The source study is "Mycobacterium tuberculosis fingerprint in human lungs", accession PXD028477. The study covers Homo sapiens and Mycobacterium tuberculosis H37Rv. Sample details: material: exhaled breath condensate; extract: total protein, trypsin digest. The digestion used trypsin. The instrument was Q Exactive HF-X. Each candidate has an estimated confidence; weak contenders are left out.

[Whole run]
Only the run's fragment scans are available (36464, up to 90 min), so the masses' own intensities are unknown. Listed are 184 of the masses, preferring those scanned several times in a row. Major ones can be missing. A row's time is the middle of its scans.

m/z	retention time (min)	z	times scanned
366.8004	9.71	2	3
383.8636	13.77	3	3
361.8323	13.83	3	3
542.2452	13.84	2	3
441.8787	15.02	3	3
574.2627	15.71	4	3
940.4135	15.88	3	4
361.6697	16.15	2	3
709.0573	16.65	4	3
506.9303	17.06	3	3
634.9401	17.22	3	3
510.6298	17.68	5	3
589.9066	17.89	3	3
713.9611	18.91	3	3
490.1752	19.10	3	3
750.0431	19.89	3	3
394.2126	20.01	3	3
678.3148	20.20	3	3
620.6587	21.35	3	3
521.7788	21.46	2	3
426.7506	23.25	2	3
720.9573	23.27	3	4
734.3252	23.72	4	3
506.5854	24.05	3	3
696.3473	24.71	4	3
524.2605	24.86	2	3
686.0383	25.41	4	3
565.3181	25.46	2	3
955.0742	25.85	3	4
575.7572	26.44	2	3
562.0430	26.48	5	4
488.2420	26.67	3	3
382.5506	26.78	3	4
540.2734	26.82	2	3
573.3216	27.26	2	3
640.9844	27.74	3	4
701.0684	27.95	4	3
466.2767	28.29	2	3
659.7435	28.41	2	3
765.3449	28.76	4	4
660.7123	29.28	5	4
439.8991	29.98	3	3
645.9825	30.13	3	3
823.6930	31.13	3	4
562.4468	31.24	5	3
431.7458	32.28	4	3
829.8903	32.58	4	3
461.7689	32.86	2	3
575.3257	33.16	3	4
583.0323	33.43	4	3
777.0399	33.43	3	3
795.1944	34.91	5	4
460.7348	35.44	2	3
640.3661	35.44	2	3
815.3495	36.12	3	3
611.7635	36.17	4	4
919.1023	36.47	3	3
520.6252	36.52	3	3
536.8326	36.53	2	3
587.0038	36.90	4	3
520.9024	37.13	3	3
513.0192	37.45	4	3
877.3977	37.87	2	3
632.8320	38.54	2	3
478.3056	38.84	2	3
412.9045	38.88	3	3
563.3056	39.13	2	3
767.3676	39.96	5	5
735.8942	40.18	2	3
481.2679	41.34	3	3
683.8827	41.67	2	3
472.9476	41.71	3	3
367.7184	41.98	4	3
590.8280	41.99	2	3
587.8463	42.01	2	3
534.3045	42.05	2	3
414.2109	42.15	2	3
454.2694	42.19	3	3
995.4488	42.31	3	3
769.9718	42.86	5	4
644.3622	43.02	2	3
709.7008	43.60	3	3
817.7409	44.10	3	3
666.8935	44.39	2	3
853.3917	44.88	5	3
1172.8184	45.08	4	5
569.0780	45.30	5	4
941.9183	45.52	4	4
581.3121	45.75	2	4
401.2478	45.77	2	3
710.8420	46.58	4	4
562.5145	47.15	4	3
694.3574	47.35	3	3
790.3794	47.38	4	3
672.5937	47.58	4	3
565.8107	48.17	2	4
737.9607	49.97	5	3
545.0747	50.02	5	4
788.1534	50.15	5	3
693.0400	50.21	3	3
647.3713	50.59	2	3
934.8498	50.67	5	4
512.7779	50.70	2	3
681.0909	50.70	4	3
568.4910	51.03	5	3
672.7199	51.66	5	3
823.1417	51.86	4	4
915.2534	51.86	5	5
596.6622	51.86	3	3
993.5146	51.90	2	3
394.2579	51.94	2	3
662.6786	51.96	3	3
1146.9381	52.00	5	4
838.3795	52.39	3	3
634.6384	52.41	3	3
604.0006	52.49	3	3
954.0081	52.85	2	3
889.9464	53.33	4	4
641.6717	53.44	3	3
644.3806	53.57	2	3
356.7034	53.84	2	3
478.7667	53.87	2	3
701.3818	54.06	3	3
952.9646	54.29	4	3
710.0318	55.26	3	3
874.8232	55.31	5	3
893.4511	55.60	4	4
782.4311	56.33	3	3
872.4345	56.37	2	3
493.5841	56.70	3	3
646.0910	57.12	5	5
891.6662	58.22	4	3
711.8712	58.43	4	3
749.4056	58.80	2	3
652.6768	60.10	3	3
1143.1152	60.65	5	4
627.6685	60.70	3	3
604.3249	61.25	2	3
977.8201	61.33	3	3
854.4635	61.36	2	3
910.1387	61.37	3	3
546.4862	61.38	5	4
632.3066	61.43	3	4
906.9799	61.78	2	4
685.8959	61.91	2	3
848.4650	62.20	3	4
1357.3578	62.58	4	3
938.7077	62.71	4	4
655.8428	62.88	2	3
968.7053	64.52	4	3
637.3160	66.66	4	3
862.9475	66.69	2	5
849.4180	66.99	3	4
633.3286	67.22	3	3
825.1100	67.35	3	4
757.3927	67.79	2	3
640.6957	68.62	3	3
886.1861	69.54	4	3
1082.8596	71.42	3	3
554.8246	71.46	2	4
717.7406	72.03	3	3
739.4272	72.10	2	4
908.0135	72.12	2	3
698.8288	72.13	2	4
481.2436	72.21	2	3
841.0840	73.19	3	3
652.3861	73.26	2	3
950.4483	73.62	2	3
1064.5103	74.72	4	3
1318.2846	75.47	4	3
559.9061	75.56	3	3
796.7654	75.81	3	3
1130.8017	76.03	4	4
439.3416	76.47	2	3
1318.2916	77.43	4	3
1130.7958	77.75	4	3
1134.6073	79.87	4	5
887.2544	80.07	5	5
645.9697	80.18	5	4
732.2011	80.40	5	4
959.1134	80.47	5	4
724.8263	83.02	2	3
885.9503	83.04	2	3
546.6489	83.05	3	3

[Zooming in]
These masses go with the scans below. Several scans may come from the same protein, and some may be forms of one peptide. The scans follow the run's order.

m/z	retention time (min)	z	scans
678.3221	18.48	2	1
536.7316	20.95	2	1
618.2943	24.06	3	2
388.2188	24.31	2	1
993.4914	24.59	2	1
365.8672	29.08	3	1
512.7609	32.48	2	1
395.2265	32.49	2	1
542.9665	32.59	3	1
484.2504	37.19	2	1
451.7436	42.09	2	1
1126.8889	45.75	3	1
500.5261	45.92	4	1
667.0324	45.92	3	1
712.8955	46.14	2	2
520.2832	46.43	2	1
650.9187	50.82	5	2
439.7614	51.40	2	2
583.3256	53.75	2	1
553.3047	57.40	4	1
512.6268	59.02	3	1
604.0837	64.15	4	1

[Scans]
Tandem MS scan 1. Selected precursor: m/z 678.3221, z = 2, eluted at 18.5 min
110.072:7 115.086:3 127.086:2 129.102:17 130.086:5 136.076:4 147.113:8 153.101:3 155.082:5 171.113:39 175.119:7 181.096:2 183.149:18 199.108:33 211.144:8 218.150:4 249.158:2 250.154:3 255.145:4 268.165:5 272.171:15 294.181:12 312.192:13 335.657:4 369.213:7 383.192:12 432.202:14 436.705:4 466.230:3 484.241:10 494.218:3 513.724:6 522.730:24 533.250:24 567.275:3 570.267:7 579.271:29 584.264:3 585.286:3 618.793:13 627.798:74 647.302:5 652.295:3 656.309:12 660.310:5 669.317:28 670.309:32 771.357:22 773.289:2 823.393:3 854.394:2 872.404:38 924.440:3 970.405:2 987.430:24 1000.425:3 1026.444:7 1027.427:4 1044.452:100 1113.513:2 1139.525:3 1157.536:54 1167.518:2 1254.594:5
Fragment ions: 1044.452: y9, 627.798: y11^2+, 1157.536: y10, 171.113: a2, 872.404: y7, 199.108: b2, 670.309: y5, 579.271: y10^2+, 669.317: precursor-18^2+, 522.730: y9^2+, 987.430: y8, 533.250: y4, 771.357: y6, 183.149: internal PL-28, 272.171: y2, 432.202: y3, 618.793: y11-18^2+, 312.192: b3, 383.192: internal PLGD, 294.181: b3-18, 484.241: b5, 211.144: internal PL, 175.119: y1, 369.213: b4, 1026.444: y9-18, 570.267: y10-18^2+, 110.072: imm. H, 513.724: y9-18^2+, 268.165: internal PLG, 1254.594: y11, 1027.427: y9-17, 255.145: y2-17, 436.705: y7^2+, 494.218: y8^2+, 466.230: b5-18, 924.440: b9, 567.275: b6-18, 823.393: b8, 1139.525: y10-18, 585.286: b6, 652.295: y5-18, 970.405: y8-17, 854.394: y7-18, 181.096: b2-18
Proposed peptides:
1) TPLGDTTHTC(cam)PR (confidence 0.99)

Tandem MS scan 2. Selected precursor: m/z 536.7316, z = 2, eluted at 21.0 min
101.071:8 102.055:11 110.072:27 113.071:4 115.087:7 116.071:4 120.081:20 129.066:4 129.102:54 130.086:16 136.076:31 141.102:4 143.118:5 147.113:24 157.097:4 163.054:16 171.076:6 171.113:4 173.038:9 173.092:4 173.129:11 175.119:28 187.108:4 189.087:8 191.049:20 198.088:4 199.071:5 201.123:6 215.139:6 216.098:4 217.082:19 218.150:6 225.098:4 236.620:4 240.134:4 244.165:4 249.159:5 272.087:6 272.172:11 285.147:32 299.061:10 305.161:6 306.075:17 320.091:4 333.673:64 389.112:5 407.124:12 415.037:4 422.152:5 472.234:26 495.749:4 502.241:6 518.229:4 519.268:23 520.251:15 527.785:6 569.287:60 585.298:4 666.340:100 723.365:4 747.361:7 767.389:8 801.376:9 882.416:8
Fragment ions: 666.340: y6, 333.673: y6^2+, 569.287: y5, 285.147: y5^2+, 175.119: y1, 472.234: y4, 191.049: b2, 217.082: internal DT, 306.075: b3, 163.054: a2, 407.124: b4, 272.172: y2, 173.038: b2-18, 189.087: internal DT-28, 882.416: y8, 767.389: y7, 199.071: internal DT-18, 389.112: b4-18, 320.091: internal CDT
Proposed peptides:
1) SCDTPPPCPR (confidence 0.99)

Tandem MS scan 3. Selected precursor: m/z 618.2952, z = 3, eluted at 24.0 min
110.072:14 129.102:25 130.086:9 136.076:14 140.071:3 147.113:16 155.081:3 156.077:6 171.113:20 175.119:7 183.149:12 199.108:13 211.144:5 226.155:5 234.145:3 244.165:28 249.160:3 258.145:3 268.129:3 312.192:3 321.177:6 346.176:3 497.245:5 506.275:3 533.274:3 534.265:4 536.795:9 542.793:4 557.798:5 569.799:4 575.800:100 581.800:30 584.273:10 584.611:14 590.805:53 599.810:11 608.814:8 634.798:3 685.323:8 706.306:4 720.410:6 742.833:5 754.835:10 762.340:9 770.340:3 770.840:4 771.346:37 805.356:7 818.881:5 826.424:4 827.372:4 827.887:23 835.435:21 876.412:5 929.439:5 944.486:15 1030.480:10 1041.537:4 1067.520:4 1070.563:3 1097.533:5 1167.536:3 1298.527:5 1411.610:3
Against scan 1, this peptide measures about 497.23 Da heavier. Recurring here: that scan's b2 and b3. Shifted by that mass, divided by the ion's charge: that scan's y3 to 929.439 (y8 here), y4 to 1030.480 (y9 here), y5 to 1167.536 (y10 here), y7^2+ to 685.323 (y12^2+ here), y8^2+ to 742.833 (y13^2+ here).
Fragment ions: 771.346: y14^2+, 244.165: y2, 129.102: y1-18, 827.887: y15^2+, 171.113: a2, 147.113: y1, 584.611: y16^3+, 110.072: imm. H, 199.108: b2, 1030.480: y9, 584.273: y10^2+, 130.086: y1-17, 762.340: y14-18^2+, 685.323: y12^2+, 805.356: b15^2+, 929.439: y8, 226.155: y2-18, 876.412: y16^2+, 818.881: y15-18^2+, 742.833: y13^2+, 826.424: y7, 634.798: y11^2+, 312.192: b3, 1167.536: y10
Proposed peptides:
1) TPLGDTTHTCPRCPEPK (confidence 0.99)

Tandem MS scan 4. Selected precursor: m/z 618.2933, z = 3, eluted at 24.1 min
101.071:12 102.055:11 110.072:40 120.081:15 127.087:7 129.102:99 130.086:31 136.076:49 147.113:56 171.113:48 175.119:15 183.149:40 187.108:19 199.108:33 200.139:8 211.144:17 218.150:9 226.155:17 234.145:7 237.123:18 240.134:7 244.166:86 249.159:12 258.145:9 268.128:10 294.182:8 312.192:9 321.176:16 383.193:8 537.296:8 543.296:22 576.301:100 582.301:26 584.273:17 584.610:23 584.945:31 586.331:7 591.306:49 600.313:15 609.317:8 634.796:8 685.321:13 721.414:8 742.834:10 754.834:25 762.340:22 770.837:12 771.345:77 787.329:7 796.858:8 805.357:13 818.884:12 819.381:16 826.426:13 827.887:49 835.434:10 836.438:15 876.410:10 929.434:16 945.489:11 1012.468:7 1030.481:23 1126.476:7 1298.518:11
The same precursor as scan 3 and at about the same time. Shared peaks include that scan's y10^2+, y11^2+, y12^2+, y13^2+, y14^2+, y15^2+, y16^2+ and y16^3+.
Fragment ions: 129.102: y1-18, 244.166: y2, 771.345: y14^2+, 147.113: y1, 827.887: y15^2+, 171.113: a2, 110.072: imm. H, 183.149: internal PL-28, 199.108: b2, 130.086: y1-17, 584.945: y16^3+ iso1, 584.610: y16^3+, 1030.481: y9, 762.340: y14-18^2+, 187.108: y3^2+, 211.144: internal PL, 226.155: y2-18, 584.273: y10^2+, 819.381: y15-17^2+, 929.434: y8, 826.426: y7, 685.321: y12^2+, 805.357: b15^2+, 818.884: y15-18^2+, 102.055: imm. E, 876.410: y16^2+, 742.834: y13^2+, 312.192: b3, 634.796: y11^2+, 294.182: b3-18, 383.193: internal PLGD, 1012.468: y9-18
Proposed peptides:
1) TPLGDTTHTCPRCPEPK (confidence 0.99)

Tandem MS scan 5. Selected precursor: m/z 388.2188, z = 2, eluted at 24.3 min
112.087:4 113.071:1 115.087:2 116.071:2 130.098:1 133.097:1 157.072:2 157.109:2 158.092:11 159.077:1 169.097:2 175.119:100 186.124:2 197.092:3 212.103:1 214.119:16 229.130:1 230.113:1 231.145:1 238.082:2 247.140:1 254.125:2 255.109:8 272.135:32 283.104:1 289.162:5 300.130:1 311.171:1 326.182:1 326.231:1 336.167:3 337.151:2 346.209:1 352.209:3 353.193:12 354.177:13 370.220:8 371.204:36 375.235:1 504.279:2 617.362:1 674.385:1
Fragment ions: 175.119: y1, 158.092: y1-17, 112.087: imm. R-17, 504.279: y4, 157.109: y1-18, 375.235: y3, 674.385: y6, 159.077: b2, 617.362: y5
Proposed peptides:
1) TGLELSR (confidence 0.80)

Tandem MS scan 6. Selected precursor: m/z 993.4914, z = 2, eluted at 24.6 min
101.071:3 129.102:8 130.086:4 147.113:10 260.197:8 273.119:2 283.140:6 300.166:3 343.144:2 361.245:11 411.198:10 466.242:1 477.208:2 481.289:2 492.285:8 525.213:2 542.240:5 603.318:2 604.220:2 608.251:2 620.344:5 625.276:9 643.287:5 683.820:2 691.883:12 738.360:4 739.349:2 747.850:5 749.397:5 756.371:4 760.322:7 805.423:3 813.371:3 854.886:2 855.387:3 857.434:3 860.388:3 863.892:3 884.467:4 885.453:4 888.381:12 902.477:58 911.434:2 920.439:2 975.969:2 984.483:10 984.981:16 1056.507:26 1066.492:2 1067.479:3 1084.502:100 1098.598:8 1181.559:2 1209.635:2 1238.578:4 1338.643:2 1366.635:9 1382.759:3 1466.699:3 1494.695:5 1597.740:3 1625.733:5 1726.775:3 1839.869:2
Fragment ions: 1084.502: b10, 902.477: y8, 1056.507: a10, 984.981: precursor-17^2+, 888.381: b8, 691.883: y12^2+, 361.245: y3, 411.198: internal PGQQ, 147.113: y1, 984.483: precursor-18^2+, 1366.635: b13, 260.197: y2, 1098.598: y10, 492.285: y4, 129.102: y1-18, 760.322: b7, 283.140: internal PGQ, 1625.733: b15, 747.850: b14^2+, 1494.695: b14, 542.240: internal PGQQM, 643.287: internal PGQQMT, 620.344: y5, 749.397: y13^2+, 130.086: y1-17, 885.453: y8-17, 884.467: y8-18, 1238.578: b12, 101.071: imm. Q, 860.388: a8, 1067.479: b10-17, 1726.775: b16, 805.423: y7, 863.892: b16^2+, 1382.759: y12, 857.434: y15^2+, 813.371: b15^2+, 1466.699: a14, 855.387: b16-17^2+, 1597.740: a15, 603.318: y5-17, 1338.643: a13, 683.820: b13^2+, 481.289: internal RQPV, 1181.559: b11, 1066.492: b10-18, 273.119: b3, 1209.635: y11-17, 854.886: b16-18^2+, 920.439: b17^2+, 1839.869: b17, 604.220: b6, 911.434: b17-18^2+
Proposed peptides:
1) SGQSEDRQPVPGQQMTLK (confidence 0.99)

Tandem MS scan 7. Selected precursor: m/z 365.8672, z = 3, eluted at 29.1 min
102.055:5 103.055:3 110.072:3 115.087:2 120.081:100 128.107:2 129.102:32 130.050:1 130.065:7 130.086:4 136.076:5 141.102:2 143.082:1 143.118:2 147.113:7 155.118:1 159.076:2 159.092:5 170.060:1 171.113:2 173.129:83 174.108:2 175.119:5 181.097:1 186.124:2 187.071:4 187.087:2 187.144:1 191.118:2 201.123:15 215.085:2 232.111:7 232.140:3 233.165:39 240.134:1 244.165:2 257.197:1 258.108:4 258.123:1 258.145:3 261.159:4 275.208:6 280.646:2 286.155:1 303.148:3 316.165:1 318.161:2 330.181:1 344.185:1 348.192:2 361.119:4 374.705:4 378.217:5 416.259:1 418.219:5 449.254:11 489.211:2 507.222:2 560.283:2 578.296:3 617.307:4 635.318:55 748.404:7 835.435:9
Fragment ions: 120.081: imm. F, 173.129: internal IS-28, 635.318: y6, 233.165: a2, 129.102: y1-18, 201.123: internal IS, 449.254: y4, 835.435: y8, 232.111: internal CK, 748.404: y7, 147.113: y1, 275.208: y2, 378.217: y3, 102.055: imm. E, 418.219: y8^2+, 187.071: internal GE, 130.086: y1-17, 617.307: y6-18, 374.705: y7^2+, 258.108: internal GEA, 261.159: b2, 361.119: internal GEAC, 578.296: y5, 258.145: internal SLG, 303.148: internal ACK, 348.192: b3, 159.076: internal GE-28, 280.646: y5-18^2+, 171.113: internal LG, 318.161: y6^2+, 143.118: internal LG-28, 560.283: y5-18, 240.134: internal SLG-18, 257.197: y2-18, 181.097: y3-17^2+, 330.181: b3-18
Proposed peptides:
1) FISLGEACKK (confidence 0.99)

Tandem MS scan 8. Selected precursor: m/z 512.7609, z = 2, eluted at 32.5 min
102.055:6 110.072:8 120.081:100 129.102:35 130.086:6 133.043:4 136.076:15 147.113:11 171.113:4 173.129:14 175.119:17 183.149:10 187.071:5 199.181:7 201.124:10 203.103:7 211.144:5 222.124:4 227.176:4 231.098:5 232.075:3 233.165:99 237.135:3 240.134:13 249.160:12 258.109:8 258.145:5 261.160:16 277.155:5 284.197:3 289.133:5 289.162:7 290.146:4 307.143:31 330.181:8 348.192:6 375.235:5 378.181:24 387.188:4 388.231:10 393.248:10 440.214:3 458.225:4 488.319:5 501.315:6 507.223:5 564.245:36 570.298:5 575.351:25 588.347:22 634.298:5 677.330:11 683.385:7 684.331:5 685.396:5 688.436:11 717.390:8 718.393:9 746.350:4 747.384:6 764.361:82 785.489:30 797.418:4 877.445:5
Relative to scan 7, this peptide measures about 71.07 Da lighter. The peaks in common include scan 7's b2, b3 and y1. Shifted by that mass: that scan's y3 to 307.143 (y2 here), y4 to 378.181 (y3 here), y5 to 507.223 (y4 here), y6 to 564.245 (y5 here), y7 to 677.330 (y6 here).
Fragment ions: 120.081: imm. F, 233.165: a2, 764.361: y7, 564.245: y5, 129.102: y1-18, 307.143: y2, 378.181: y3, 261.160: b2, 173.129: internal IS-28, 240.134: internal SLG-18, 677.330: y6, 147.113: y1, 201.124: internal IS, 258.109: internal GEA, 330.181: b3-18, 102.055: imm. E, 130.086: y1-17, 348.192: b3, 507.223: y4, 258.145: internal SLG, 187.071: internal GE, 877.445: y8, 289.133: y2-18, 387.188: internal SLGE, 133.043: imm. C(cam), 746.350: y7-18, 171.113: internal LG, 232.075: internal AC(cam)
Proposed peptides:
1) FISLGEAC(cam)K (confidence 0.99)

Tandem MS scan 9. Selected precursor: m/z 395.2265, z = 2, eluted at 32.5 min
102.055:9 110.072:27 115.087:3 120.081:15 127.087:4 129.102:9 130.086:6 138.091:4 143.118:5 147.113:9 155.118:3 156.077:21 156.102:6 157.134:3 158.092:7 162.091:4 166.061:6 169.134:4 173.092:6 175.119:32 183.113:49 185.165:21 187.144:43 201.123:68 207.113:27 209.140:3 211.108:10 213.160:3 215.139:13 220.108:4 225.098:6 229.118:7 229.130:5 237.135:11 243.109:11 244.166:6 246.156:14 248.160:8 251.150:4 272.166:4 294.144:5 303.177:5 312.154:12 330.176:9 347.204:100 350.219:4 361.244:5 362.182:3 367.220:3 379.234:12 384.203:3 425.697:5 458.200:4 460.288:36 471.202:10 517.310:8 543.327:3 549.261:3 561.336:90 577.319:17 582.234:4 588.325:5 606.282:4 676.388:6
Fragment ions: 347.204: y3, 561.336: y5, 201.123: a2, 187.144: internal TI-28, 460.288: y4, 175.119: y1, 246.156: y2, 215.139: internal TI, 312.154: b3-18, 211.108: b2-18, 330.176: y3-17, 102.055: a1, 158.092: y1-17, 229.118: b2, 173.092: internal TA, 229.130: y2-17, 272.166: y5-18^2+, 543.327: y5-18
Proposed peptides:
1) EVTITAR (confidence 0.99)

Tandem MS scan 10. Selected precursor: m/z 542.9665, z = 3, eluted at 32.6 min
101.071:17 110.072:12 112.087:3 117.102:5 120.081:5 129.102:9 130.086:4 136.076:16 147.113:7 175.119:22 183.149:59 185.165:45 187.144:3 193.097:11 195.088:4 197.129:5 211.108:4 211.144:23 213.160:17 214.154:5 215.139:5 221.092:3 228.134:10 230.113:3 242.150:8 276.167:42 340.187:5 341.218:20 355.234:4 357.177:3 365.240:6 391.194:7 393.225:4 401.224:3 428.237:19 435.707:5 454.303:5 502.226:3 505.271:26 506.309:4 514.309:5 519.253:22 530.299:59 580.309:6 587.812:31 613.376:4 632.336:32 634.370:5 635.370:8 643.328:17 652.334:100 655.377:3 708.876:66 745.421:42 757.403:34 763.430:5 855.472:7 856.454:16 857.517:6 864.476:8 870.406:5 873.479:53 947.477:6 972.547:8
Fragment ions: 652.334: y12^2+, 708.876: y13^2+, 530.299: y10^2+, 183.149: a2, 185.165: internal VL-28, 757.403: y14^2+, 587.812: y11^2+, 505.271: y14^3+, 211.144: b2, 643.328: y12-18^2+, 213.160: internal VL, 129.102: y1-18, 147.113: y1, 365.240: y6^2+, 340.187: internal PIE, 130.086: y1-17, 613.376: y5-17, 112.087: imm. R-17
Proposed peptides:
1) IPIEDGSGEVVLS(fo)RK (confidence 0.85)

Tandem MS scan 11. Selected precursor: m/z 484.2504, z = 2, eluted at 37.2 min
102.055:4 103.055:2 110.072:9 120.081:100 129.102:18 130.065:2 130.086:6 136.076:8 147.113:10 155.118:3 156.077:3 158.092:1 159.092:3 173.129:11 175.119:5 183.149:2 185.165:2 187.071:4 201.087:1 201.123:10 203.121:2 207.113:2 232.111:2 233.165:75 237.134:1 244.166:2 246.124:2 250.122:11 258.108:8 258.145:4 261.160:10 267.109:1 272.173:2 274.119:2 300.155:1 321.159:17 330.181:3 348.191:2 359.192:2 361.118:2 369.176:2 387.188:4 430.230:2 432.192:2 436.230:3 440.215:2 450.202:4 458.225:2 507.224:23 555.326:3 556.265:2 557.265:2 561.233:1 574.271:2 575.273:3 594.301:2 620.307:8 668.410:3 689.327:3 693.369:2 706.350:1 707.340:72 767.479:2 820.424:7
Compared with scan 8, this peptide measures about 57.02 Da lighter. The peaks in common include that scan's b2, b3 and y1. Moved by the same mass: scan 8's y2 to 250.122, y3 to 321.159, y4 to 450.202, y5 to 507.224, y6 to 620.307.
Fragment ions: 120.081: imm. F, 233.165: a2, 707.340: y7, 507.224: y5, 129.102: y1-18, 321.159: y3, 173.129: internal IS-28, 250.122: y2, 201.123: internal IS, 261.160: b2, 147.113: y1, 258.108: internal GEA, 620.307: y6, 820.424: y8, 130.086: y1-17, 187.071: internal GE, 258.145: internal SLG, 387.188: internal SLGE, 450.202: y4, 102.055: imm. E, 330.181: b3-18, 689.327: y7-18, 361.118: internal GEAC, 348.191: b3, 432.192: y4-18, 232.111: y2-18, 300.155: internal LGE, 201.087: internal EA
Proposed peptides:
1) FISLGEACK (confidence 0.99)

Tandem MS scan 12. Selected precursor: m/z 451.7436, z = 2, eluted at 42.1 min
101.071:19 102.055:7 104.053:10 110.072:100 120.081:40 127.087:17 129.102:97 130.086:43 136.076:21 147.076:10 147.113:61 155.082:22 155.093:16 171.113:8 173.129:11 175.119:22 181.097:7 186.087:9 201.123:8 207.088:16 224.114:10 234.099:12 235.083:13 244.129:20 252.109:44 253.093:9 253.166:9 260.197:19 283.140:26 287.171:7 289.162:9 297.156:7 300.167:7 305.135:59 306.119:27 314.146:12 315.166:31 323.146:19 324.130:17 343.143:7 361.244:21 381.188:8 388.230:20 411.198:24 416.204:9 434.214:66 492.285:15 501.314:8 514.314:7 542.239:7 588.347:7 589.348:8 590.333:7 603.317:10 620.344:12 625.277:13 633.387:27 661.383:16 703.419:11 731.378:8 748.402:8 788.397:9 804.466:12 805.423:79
Compared with scan 6, the neutral mass is about 1083.50 Da lighter. The peaks in common include that scan's y1, y2, y3, y4, y5 and y7. Shifted by that mass: that scan's b12 to 155.082 (b2 here), b13 to 283.140 (b3 here), b14 to 411.198 (b4 here), b15 to 542.239 (b5 here).
Fragment ions: 129.102: y1-18, 805.423: y7, 147.113: y1, 130.086: y1-17, 283.140: b3, 411.198: b4, 155.082: b2, 361.244: y3, 101.071: imm. Q, 260.197: y2, 127.087: a2, 492.285: y4, 625.277: b6-18, 314.146: internal GQQ, 620.344: y5, 104.053: imm. M, 603.317: y5-17, 788.397: y7-17, 748.402: y6, 731.378: y6-17, 542.239: b5
Proposed peptides:
1) PGQQMTLK (confidence 0.99)

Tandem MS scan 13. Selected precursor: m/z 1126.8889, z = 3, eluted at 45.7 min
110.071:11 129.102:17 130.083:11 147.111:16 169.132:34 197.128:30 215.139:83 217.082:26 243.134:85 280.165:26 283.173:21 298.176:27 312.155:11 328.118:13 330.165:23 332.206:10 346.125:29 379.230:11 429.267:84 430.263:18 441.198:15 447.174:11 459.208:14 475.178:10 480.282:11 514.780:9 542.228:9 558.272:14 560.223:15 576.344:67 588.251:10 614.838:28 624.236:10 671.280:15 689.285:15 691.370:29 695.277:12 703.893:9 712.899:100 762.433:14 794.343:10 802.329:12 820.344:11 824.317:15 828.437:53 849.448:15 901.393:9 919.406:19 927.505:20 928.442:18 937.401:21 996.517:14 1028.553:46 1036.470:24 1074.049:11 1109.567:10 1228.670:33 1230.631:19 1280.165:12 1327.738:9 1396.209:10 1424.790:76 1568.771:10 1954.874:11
Fragment ions: 712.899: y13^2+, 243.134: b2, 215.139: a2, 1424.790: y13, 828.437: y7, 1028.553: y9, 169.132: internal VP-28, 1228.670: y11, 197.128: internal VP, 346.125: internal ESE, 614.838: y11^2+, 298.176: internal PVT, 217.082: internal ES, 280.165: y5-17^2+, 330.165: b3, 927.505: y8, 919.406: b8, 1230.631: y23^2+, 129.102: y1-18, 147.111: y1, 441.198: b4-18, 996.517: y19-18^2+, 459.208: b4, 762.433: y14^2+, 1280.165: y24^2+, 802.329: b7-18, 1954.874: b18, 110.071: imm. H, 312.155: b3-18, 447.174: internal SEET, 1074.049: y20^2+, 820.344: b7, 1568.771: y29^2+, 1396.209: y26^2+, 588.251: b5, 1109.567: y21^2+, 514.780: y9^2+, 901.393: b8-18, 1327.738: y12, 703.893: y13-18^2+
Proposed peptides:
1) LESEETMVLEAHDAQGDVPVTVTVHDFPGKK (confidence 0.99)

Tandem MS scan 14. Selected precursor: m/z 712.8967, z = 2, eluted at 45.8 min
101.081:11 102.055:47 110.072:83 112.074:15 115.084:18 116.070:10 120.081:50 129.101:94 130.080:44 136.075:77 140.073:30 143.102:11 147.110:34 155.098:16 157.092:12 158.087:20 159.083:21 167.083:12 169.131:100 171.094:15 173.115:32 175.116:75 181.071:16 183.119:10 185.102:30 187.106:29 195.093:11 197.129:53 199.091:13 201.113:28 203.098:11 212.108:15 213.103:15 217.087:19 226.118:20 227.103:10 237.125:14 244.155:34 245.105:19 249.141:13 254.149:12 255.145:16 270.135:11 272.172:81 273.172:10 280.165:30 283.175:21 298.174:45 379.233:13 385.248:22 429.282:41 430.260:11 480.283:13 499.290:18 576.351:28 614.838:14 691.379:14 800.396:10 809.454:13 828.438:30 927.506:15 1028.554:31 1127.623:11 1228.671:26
Relative to scan 13, this peptide measures about 1953.87 Da lighter. Shared peaks include that scan's y7, y8, y9, y11 and y11^2+.
Fragment ions: 110.072: imm. H, 197.129: b2, 120.081: imm. F, 298.174: b3, 429.282: y4, 1028.554: y9, 280.165: b3-18, 828.438: y7, 576.351: y5, 1228.671: y11, 283.175: internal PGK, 927.506: y8, 691.379: y6, 614.838: y11^2+, 480.283: b5-18, 379.233: b4-18, 1127.623: y10
Proposed peptides:
1) PVTVTVHDFPGKK (confidence 0.99)

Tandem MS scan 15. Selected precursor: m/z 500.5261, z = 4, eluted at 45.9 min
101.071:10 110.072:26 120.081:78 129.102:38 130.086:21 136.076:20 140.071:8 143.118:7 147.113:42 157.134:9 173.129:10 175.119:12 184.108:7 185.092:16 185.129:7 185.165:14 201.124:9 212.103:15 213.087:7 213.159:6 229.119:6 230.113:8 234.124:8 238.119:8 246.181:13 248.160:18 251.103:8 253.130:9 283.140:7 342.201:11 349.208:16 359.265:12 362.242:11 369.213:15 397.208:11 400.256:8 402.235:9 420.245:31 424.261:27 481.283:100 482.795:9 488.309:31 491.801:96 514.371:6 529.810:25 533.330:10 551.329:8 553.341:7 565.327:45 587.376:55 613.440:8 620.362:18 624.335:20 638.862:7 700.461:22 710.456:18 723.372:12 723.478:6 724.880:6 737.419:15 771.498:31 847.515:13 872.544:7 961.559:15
Fragment ions: 481.283: b8^2+, 120.081: b2-17^2+, 565.327: b10^2+, 147.113: y1, 129.102: y1-18, 420.245: y4, 424.261: b7^2+, 110.072: imm. H, 529.810: b9^2+, 130.086: y1-17, 710.456: b6, 248.160: y2, 620.362: y6, 349.208: y3, 961.559: b8, 212.103: internal NP, 847.515: b7, 723.372: y7, 342.201: internal VEL, 173.129: internal SL-28, 533.330: y5, 402.235: y4-18, 201.124: internal SL, 157.134: internal LA-28, 283.140: internal NPA, 184.108: internal NP-28, 185.129: internal LA, 638.862: b11^2+, 229.119: internal VE, 724.880: b13-18^2+
Proposed peptides:
1) VRVELLHNPAFCSLATTK (confidence 0.99)

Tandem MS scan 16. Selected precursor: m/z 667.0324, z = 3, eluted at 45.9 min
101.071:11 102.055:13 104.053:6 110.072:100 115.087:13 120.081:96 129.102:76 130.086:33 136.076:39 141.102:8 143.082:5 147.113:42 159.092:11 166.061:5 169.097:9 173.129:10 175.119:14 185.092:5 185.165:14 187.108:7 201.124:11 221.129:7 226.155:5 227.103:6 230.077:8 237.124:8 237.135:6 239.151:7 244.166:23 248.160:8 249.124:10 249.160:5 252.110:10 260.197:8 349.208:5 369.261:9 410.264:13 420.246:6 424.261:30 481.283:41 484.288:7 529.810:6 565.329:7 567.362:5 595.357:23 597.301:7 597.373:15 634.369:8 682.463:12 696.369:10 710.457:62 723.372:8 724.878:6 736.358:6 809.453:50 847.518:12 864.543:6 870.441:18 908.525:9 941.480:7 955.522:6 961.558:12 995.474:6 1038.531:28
The same neutral mass as scan 15, in a different charge state and at about the same time. Shared peaks include that scan's b8^2+, b9^2+, b10^2+, y1, y2, y3, y4 and y7.
Fragment ions: 110.072: imm. H, 120.081: b2-17^2+, 129.102: y1-18, 710.457: b6, 147.113: y1, 481.283: b8^2+, 130.086: y1-17, 424.261: b7^2+, 1038.531: y10, 870.441: y8, 597.373: b5, 102.055: imm. E, 682.463: a6, 847.518: b7, 961.558: b8, 201.124: internal SL, 252.110: internal HN, 173.129: internal SL-28, 169.097: internal PA, 141.102: internal PA-28, 723.372: y7, 248.160: y2, 565.329: b10^2+, 941.480: y9, 239.151: b2-17, 484.288: b4, 724.878: b13-18^2+, 529.810: b9^2+, 420.246: y4, 349.208: y3
Proposed peptides:
1) VRVELLHNPAFCSLATTK (confidence 0.99)

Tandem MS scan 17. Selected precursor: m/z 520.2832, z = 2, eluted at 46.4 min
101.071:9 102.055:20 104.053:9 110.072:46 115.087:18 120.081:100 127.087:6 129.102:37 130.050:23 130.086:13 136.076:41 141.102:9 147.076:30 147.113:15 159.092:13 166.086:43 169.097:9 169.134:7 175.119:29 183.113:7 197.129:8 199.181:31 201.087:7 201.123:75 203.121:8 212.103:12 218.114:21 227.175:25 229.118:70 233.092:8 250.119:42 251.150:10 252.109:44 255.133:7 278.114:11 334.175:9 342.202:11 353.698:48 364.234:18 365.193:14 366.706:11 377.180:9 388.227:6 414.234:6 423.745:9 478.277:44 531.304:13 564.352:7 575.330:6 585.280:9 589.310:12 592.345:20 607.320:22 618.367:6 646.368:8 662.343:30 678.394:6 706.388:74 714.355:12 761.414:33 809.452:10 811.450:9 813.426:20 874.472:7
Fragment ions: 120.081: imm. F, 201.123: a2, 706.388: b6, 229.118: b2, 353.698: b6^2+, 110.072: imm. H, 478.277: internal LLHN, 166.086: y1, 102.055: imm. E, 592.345: b5, 364.234: internal LLH, 365.193: internal LHN, 342.202: b3, 334.175: y3, 811.450: y7, 585.280: y5, 874.472: b8, 564.352: a5, 678.394: a6
Proposed peptides:
1) VELLHNPAF (confidence 0.95)

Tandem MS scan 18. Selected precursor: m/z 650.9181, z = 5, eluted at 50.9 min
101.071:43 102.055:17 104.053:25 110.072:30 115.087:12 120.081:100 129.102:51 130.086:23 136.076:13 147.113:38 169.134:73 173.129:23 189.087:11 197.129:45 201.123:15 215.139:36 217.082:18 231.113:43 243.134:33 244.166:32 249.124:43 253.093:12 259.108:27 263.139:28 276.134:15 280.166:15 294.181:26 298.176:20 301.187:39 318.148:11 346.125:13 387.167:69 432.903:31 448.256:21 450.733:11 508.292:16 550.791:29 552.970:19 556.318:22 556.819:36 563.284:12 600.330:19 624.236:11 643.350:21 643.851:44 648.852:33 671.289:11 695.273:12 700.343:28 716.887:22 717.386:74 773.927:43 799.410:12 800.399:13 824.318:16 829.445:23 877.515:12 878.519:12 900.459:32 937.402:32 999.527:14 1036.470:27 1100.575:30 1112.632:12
Compared with scan 13, the neutral mass is about 128.09 Da lighter. The peaks in common include that scan's b2 and y1. Shifted by that mass, divided by the ion's charge: scan 13's y7 to 700.343 (y6 here), y8 to 799.410 (y7 here), y9 to 900.459 (y8 here), y9^2+ to 450.733 (y8^2+ here), y11 to 1100.575 (y10 here).
Fragment ions: 120.081: imm. F, 129.102: y1-18, 101.071: imm. Q, 301.187: y3, 147.113: y1, 215.139: a2, 648.852: y12^2+, 243.134: b2, 900.459: y8, 432.903: y12^3+, 1100.575: y10, 110.072: imm. H, 550.791: y10^2+, 700.343: y6, 104.053: imm. M, 130.086: y1-17, 448.256: y4, 298.176: internal PVT, 600.330: y11^2+, 102.055: imm. E, 280.166: internal PVT-18, 999.527: y9, 346.125: internal ESE, 799.410: y7, 563.284: y5, 671.289: b6-18, 450.733: y8^2+
Proposed peptides:
1) LESEETMVLEAHDAQGDVPVTVTVHDFPGK (confidence 0.90)

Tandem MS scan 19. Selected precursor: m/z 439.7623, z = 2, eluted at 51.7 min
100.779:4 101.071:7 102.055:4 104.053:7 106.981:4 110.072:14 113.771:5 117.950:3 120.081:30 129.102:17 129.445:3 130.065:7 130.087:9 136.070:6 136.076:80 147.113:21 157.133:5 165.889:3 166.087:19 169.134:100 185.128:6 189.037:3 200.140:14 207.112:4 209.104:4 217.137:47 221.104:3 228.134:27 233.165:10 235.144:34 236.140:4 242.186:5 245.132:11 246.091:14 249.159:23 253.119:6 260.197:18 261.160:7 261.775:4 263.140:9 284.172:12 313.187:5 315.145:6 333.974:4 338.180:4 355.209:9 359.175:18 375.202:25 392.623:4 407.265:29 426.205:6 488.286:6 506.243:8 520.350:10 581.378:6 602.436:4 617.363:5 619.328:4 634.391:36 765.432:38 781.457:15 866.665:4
Fragment ions: 217.137: a2, 765.432: y6, 634.391: y5, 120.081: imm. F, 407.265: y3, 375.202: internal NIF, 147.113: y1, 260.197: y2, 359.175: b3, 129.102: y1-18, 245.132: b2, 520.350: y4, 130.087: y1-17, 506.243: internal MNIF, 104.053: imm. M, 488.286: internal NIFL, 617.363: y5-17, 242.186: y2-18, 619.328: b5
Proposed peptides:
1) LMNIFLK (confidence 0.99)

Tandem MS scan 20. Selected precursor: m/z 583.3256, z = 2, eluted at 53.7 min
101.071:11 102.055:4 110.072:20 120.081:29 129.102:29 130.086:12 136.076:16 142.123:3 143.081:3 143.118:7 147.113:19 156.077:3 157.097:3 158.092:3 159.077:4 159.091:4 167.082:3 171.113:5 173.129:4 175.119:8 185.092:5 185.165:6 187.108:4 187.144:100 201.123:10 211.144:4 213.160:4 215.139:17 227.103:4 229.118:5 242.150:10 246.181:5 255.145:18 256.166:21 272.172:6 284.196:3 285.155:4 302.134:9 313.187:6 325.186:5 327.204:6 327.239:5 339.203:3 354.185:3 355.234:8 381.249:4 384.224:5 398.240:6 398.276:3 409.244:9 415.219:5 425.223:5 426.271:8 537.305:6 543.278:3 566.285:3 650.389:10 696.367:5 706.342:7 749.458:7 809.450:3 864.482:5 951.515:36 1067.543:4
Fragment ions: 187.144: a2, 951.515: y8, 129.102: y1-18, 147.113: y1, 215.139: b2, 136.076: imm. Y, 130.086: y1-17, 101.071: imm. Q, 201.123: internal LS, 242.150: internal LQ, 650.389: y5, 409.244: y3, 302.134: internal SDV, 749.458: y6, 185.165: internal VL-28, 537.305: y4, 246.181: y2, 415.219: internal LSDV, 864.482: y7, 213.160: internal VL, 173.129: internal LS-28
Proposed peptides:
1) TLSDVLQYVK (confidence 0.99)

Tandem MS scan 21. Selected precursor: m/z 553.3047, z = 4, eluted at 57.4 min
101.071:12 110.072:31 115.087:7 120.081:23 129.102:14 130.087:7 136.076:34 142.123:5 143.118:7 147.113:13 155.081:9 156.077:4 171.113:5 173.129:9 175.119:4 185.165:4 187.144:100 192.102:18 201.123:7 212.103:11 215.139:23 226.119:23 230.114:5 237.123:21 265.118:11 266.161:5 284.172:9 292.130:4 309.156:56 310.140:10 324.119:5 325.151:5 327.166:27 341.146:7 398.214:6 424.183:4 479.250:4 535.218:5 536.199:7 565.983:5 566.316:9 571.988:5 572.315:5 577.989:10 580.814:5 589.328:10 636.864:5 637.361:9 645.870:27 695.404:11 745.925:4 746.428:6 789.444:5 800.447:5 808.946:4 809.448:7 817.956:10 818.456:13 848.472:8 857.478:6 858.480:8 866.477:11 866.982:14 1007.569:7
Fragment ions: 187.144: a2, 136.076: imm. Y, 110.072: imm. H, 645.870: y10^2+, 120.081: imm. F, 215.139: b2, 237.123: internal YT-28, 866.982: y15^2+ iso1, 129.102: y1-18, 818.456: y14^2+ iso1, 147.113: y1, 695.404: y11^2+, 866.477: y15^2+, 265.118: internal YT, 577.989: y15^3+, 589.328: y9^2+, 817.956: y14^2+, 155.081: internal PG, 284.172: y2, 637.361: y10-17^2+, 173.129: internal TV-28, 858.480: y7, 809.448: y14-17^2+, 201.123: internal TV, 130.087: y1-17, 398.214: y3, 746.428: y12^2+ iso1, 266.161: y2-18, 636.864: y10-18^2+, 789.444: y13^2+, 580.814: y9-17^2+, 808.946: y14-18^2+, 745.925: y12^2+, 479.250: b4
Proposed peptides:
1) TIYTPGSTVLYRIFTVNHK (confidence 0.99)

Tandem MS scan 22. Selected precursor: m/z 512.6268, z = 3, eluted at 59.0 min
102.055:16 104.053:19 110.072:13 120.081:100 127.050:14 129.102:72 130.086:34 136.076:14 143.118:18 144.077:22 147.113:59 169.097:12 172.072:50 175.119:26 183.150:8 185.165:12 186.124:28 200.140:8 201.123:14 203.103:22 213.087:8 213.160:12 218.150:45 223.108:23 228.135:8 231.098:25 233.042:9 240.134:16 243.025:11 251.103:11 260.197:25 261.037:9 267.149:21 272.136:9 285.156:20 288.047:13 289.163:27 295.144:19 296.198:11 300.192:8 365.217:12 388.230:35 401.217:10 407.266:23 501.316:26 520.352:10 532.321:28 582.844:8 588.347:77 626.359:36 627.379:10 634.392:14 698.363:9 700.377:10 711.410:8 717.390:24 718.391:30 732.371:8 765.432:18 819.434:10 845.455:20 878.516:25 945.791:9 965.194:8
Compared with scan 19, this peptide measures about 657.35 Da heavier. Recurring here: scan 19's y1, y2, y3, y4, y5 and y6.
Fragment ions: 120.081: imm. F, 129.102: y1-18, 147.113: y1, 172.072: b2, 626.359: y10^2+, 130.086: y1-17, 532.321: y8^2+, 260.197: y2, 878.516: y7, 407.266: y3, 144.077: a2, 285.156: b3, 104.053: imm. M, 765.432: y6, 634.392: y5, 520.352: y4, 582.844: y9^2+, 711.410: y12^2+
Proposed peptides:
1) NGISTK(cam)LMNIFLK (confidence 0.90)

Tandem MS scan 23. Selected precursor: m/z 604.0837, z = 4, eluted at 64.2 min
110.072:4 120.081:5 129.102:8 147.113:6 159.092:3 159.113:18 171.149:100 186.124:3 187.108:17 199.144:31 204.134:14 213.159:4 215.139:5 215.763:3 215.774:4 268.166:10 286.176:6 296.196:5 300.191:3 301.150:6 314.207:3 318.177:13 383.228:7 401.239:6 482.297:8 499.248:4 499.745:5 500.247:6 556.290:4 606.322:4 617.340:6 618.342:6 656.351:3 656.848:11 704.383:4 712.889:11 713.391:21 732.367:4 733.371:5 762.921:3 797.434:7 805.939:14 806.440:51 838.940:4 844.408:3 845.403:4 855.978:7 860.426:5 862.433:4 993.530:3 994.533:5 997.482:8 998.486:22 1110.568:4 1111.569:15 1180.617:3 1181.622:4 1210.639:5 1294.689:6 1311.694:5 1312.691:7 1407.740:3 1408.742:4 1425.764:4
Fragment ions: 187.108: y2-17, 204.134: y2, 318.177: y3, 129.102: y1-18, 997.482: y8, 617.340: y5, 301.150: y3-17, 147.113: y1, 120.081: imm. F, 860.426: y7, 110.072: imm. H, 1110.568: y9, 732.367: y6, 499.248: y8^2+, 186.124: y2-18, 159.092: imm. W
Proposed peptides:
1) NSTFRVVSVLTVLHQDWLNGK (confidence 0.90)

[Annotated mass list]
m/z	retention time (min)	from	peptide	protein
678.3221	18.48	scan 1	TPLGDTTHTC(cam)PR	IGHG3
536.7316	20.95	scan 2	SCDTPPPCPR	IGHG3
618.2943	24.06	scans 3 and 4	TPLGDTTHTCPRCPEPK	IGHG3
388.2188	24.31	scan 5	TGLELSR (uncertain)	PLTP, if the peptide is right
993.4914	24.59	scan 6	SGQSEDRQPVPGQQMTLK	C3
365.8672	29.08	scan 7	FISLGEACKK	C3
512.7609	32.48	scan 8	FISLGEAC(cam)K	C3
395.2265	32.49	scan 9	EVTITAR	C3
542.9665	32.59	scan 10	IPIEDGSGEVVLS(fo)RK	C3
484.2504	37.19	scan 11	FISLGEACK	C3
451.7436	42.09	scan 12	PGQQMTLK	C3
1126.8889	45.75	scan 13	LESEETMVLEAHDAQGDVPVTVTVHDFPGKK	C3
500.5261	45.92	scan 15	VRVELLHNPAFCSLATTK	C3
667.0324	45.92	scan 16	VRVELLHNPAFCSLATTK	C3
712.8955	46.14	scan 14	PVTVTVHDFPGKK	C3
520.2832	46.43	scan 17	VELLHNPAF	C3
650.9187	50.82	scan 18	LESEETMVLEAHDAQGDVPVTVTVHDFPGK	C3
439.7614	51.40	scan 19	LMNIFLK	C3
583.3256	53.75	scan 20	TLSDVLQYVK	MASP1 (or a close relative)
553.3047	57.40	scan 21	TIYTPGSTVLYRIFTVNHK	C3
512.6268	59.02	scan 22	NGISTK(cam)LMNIFLK	C3
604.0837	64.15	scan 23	NSTFRVVSVLTVLHQDWLNGK	IGHG3

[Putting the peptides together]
- Scans 1, 2, 3, 4 and 23: 4 peptides of Immunoglobulin heavy constant gamma 3 (IGHG3, P01860). These scans cover residues 102-128 and 227-247 of its 446 residues.
- Scans 6, 7, 8, 9, 10, 11, 12, 13, 14, 15, 16, 17, 18, 19, 21 and 22: 14 peptides of Complement C3 (C3, P01024). These scans cover residues 36-66, 137-155, 252-258, 291-305, 567-584, 713-722, 784-796 and 862-879 of its 1663 residues.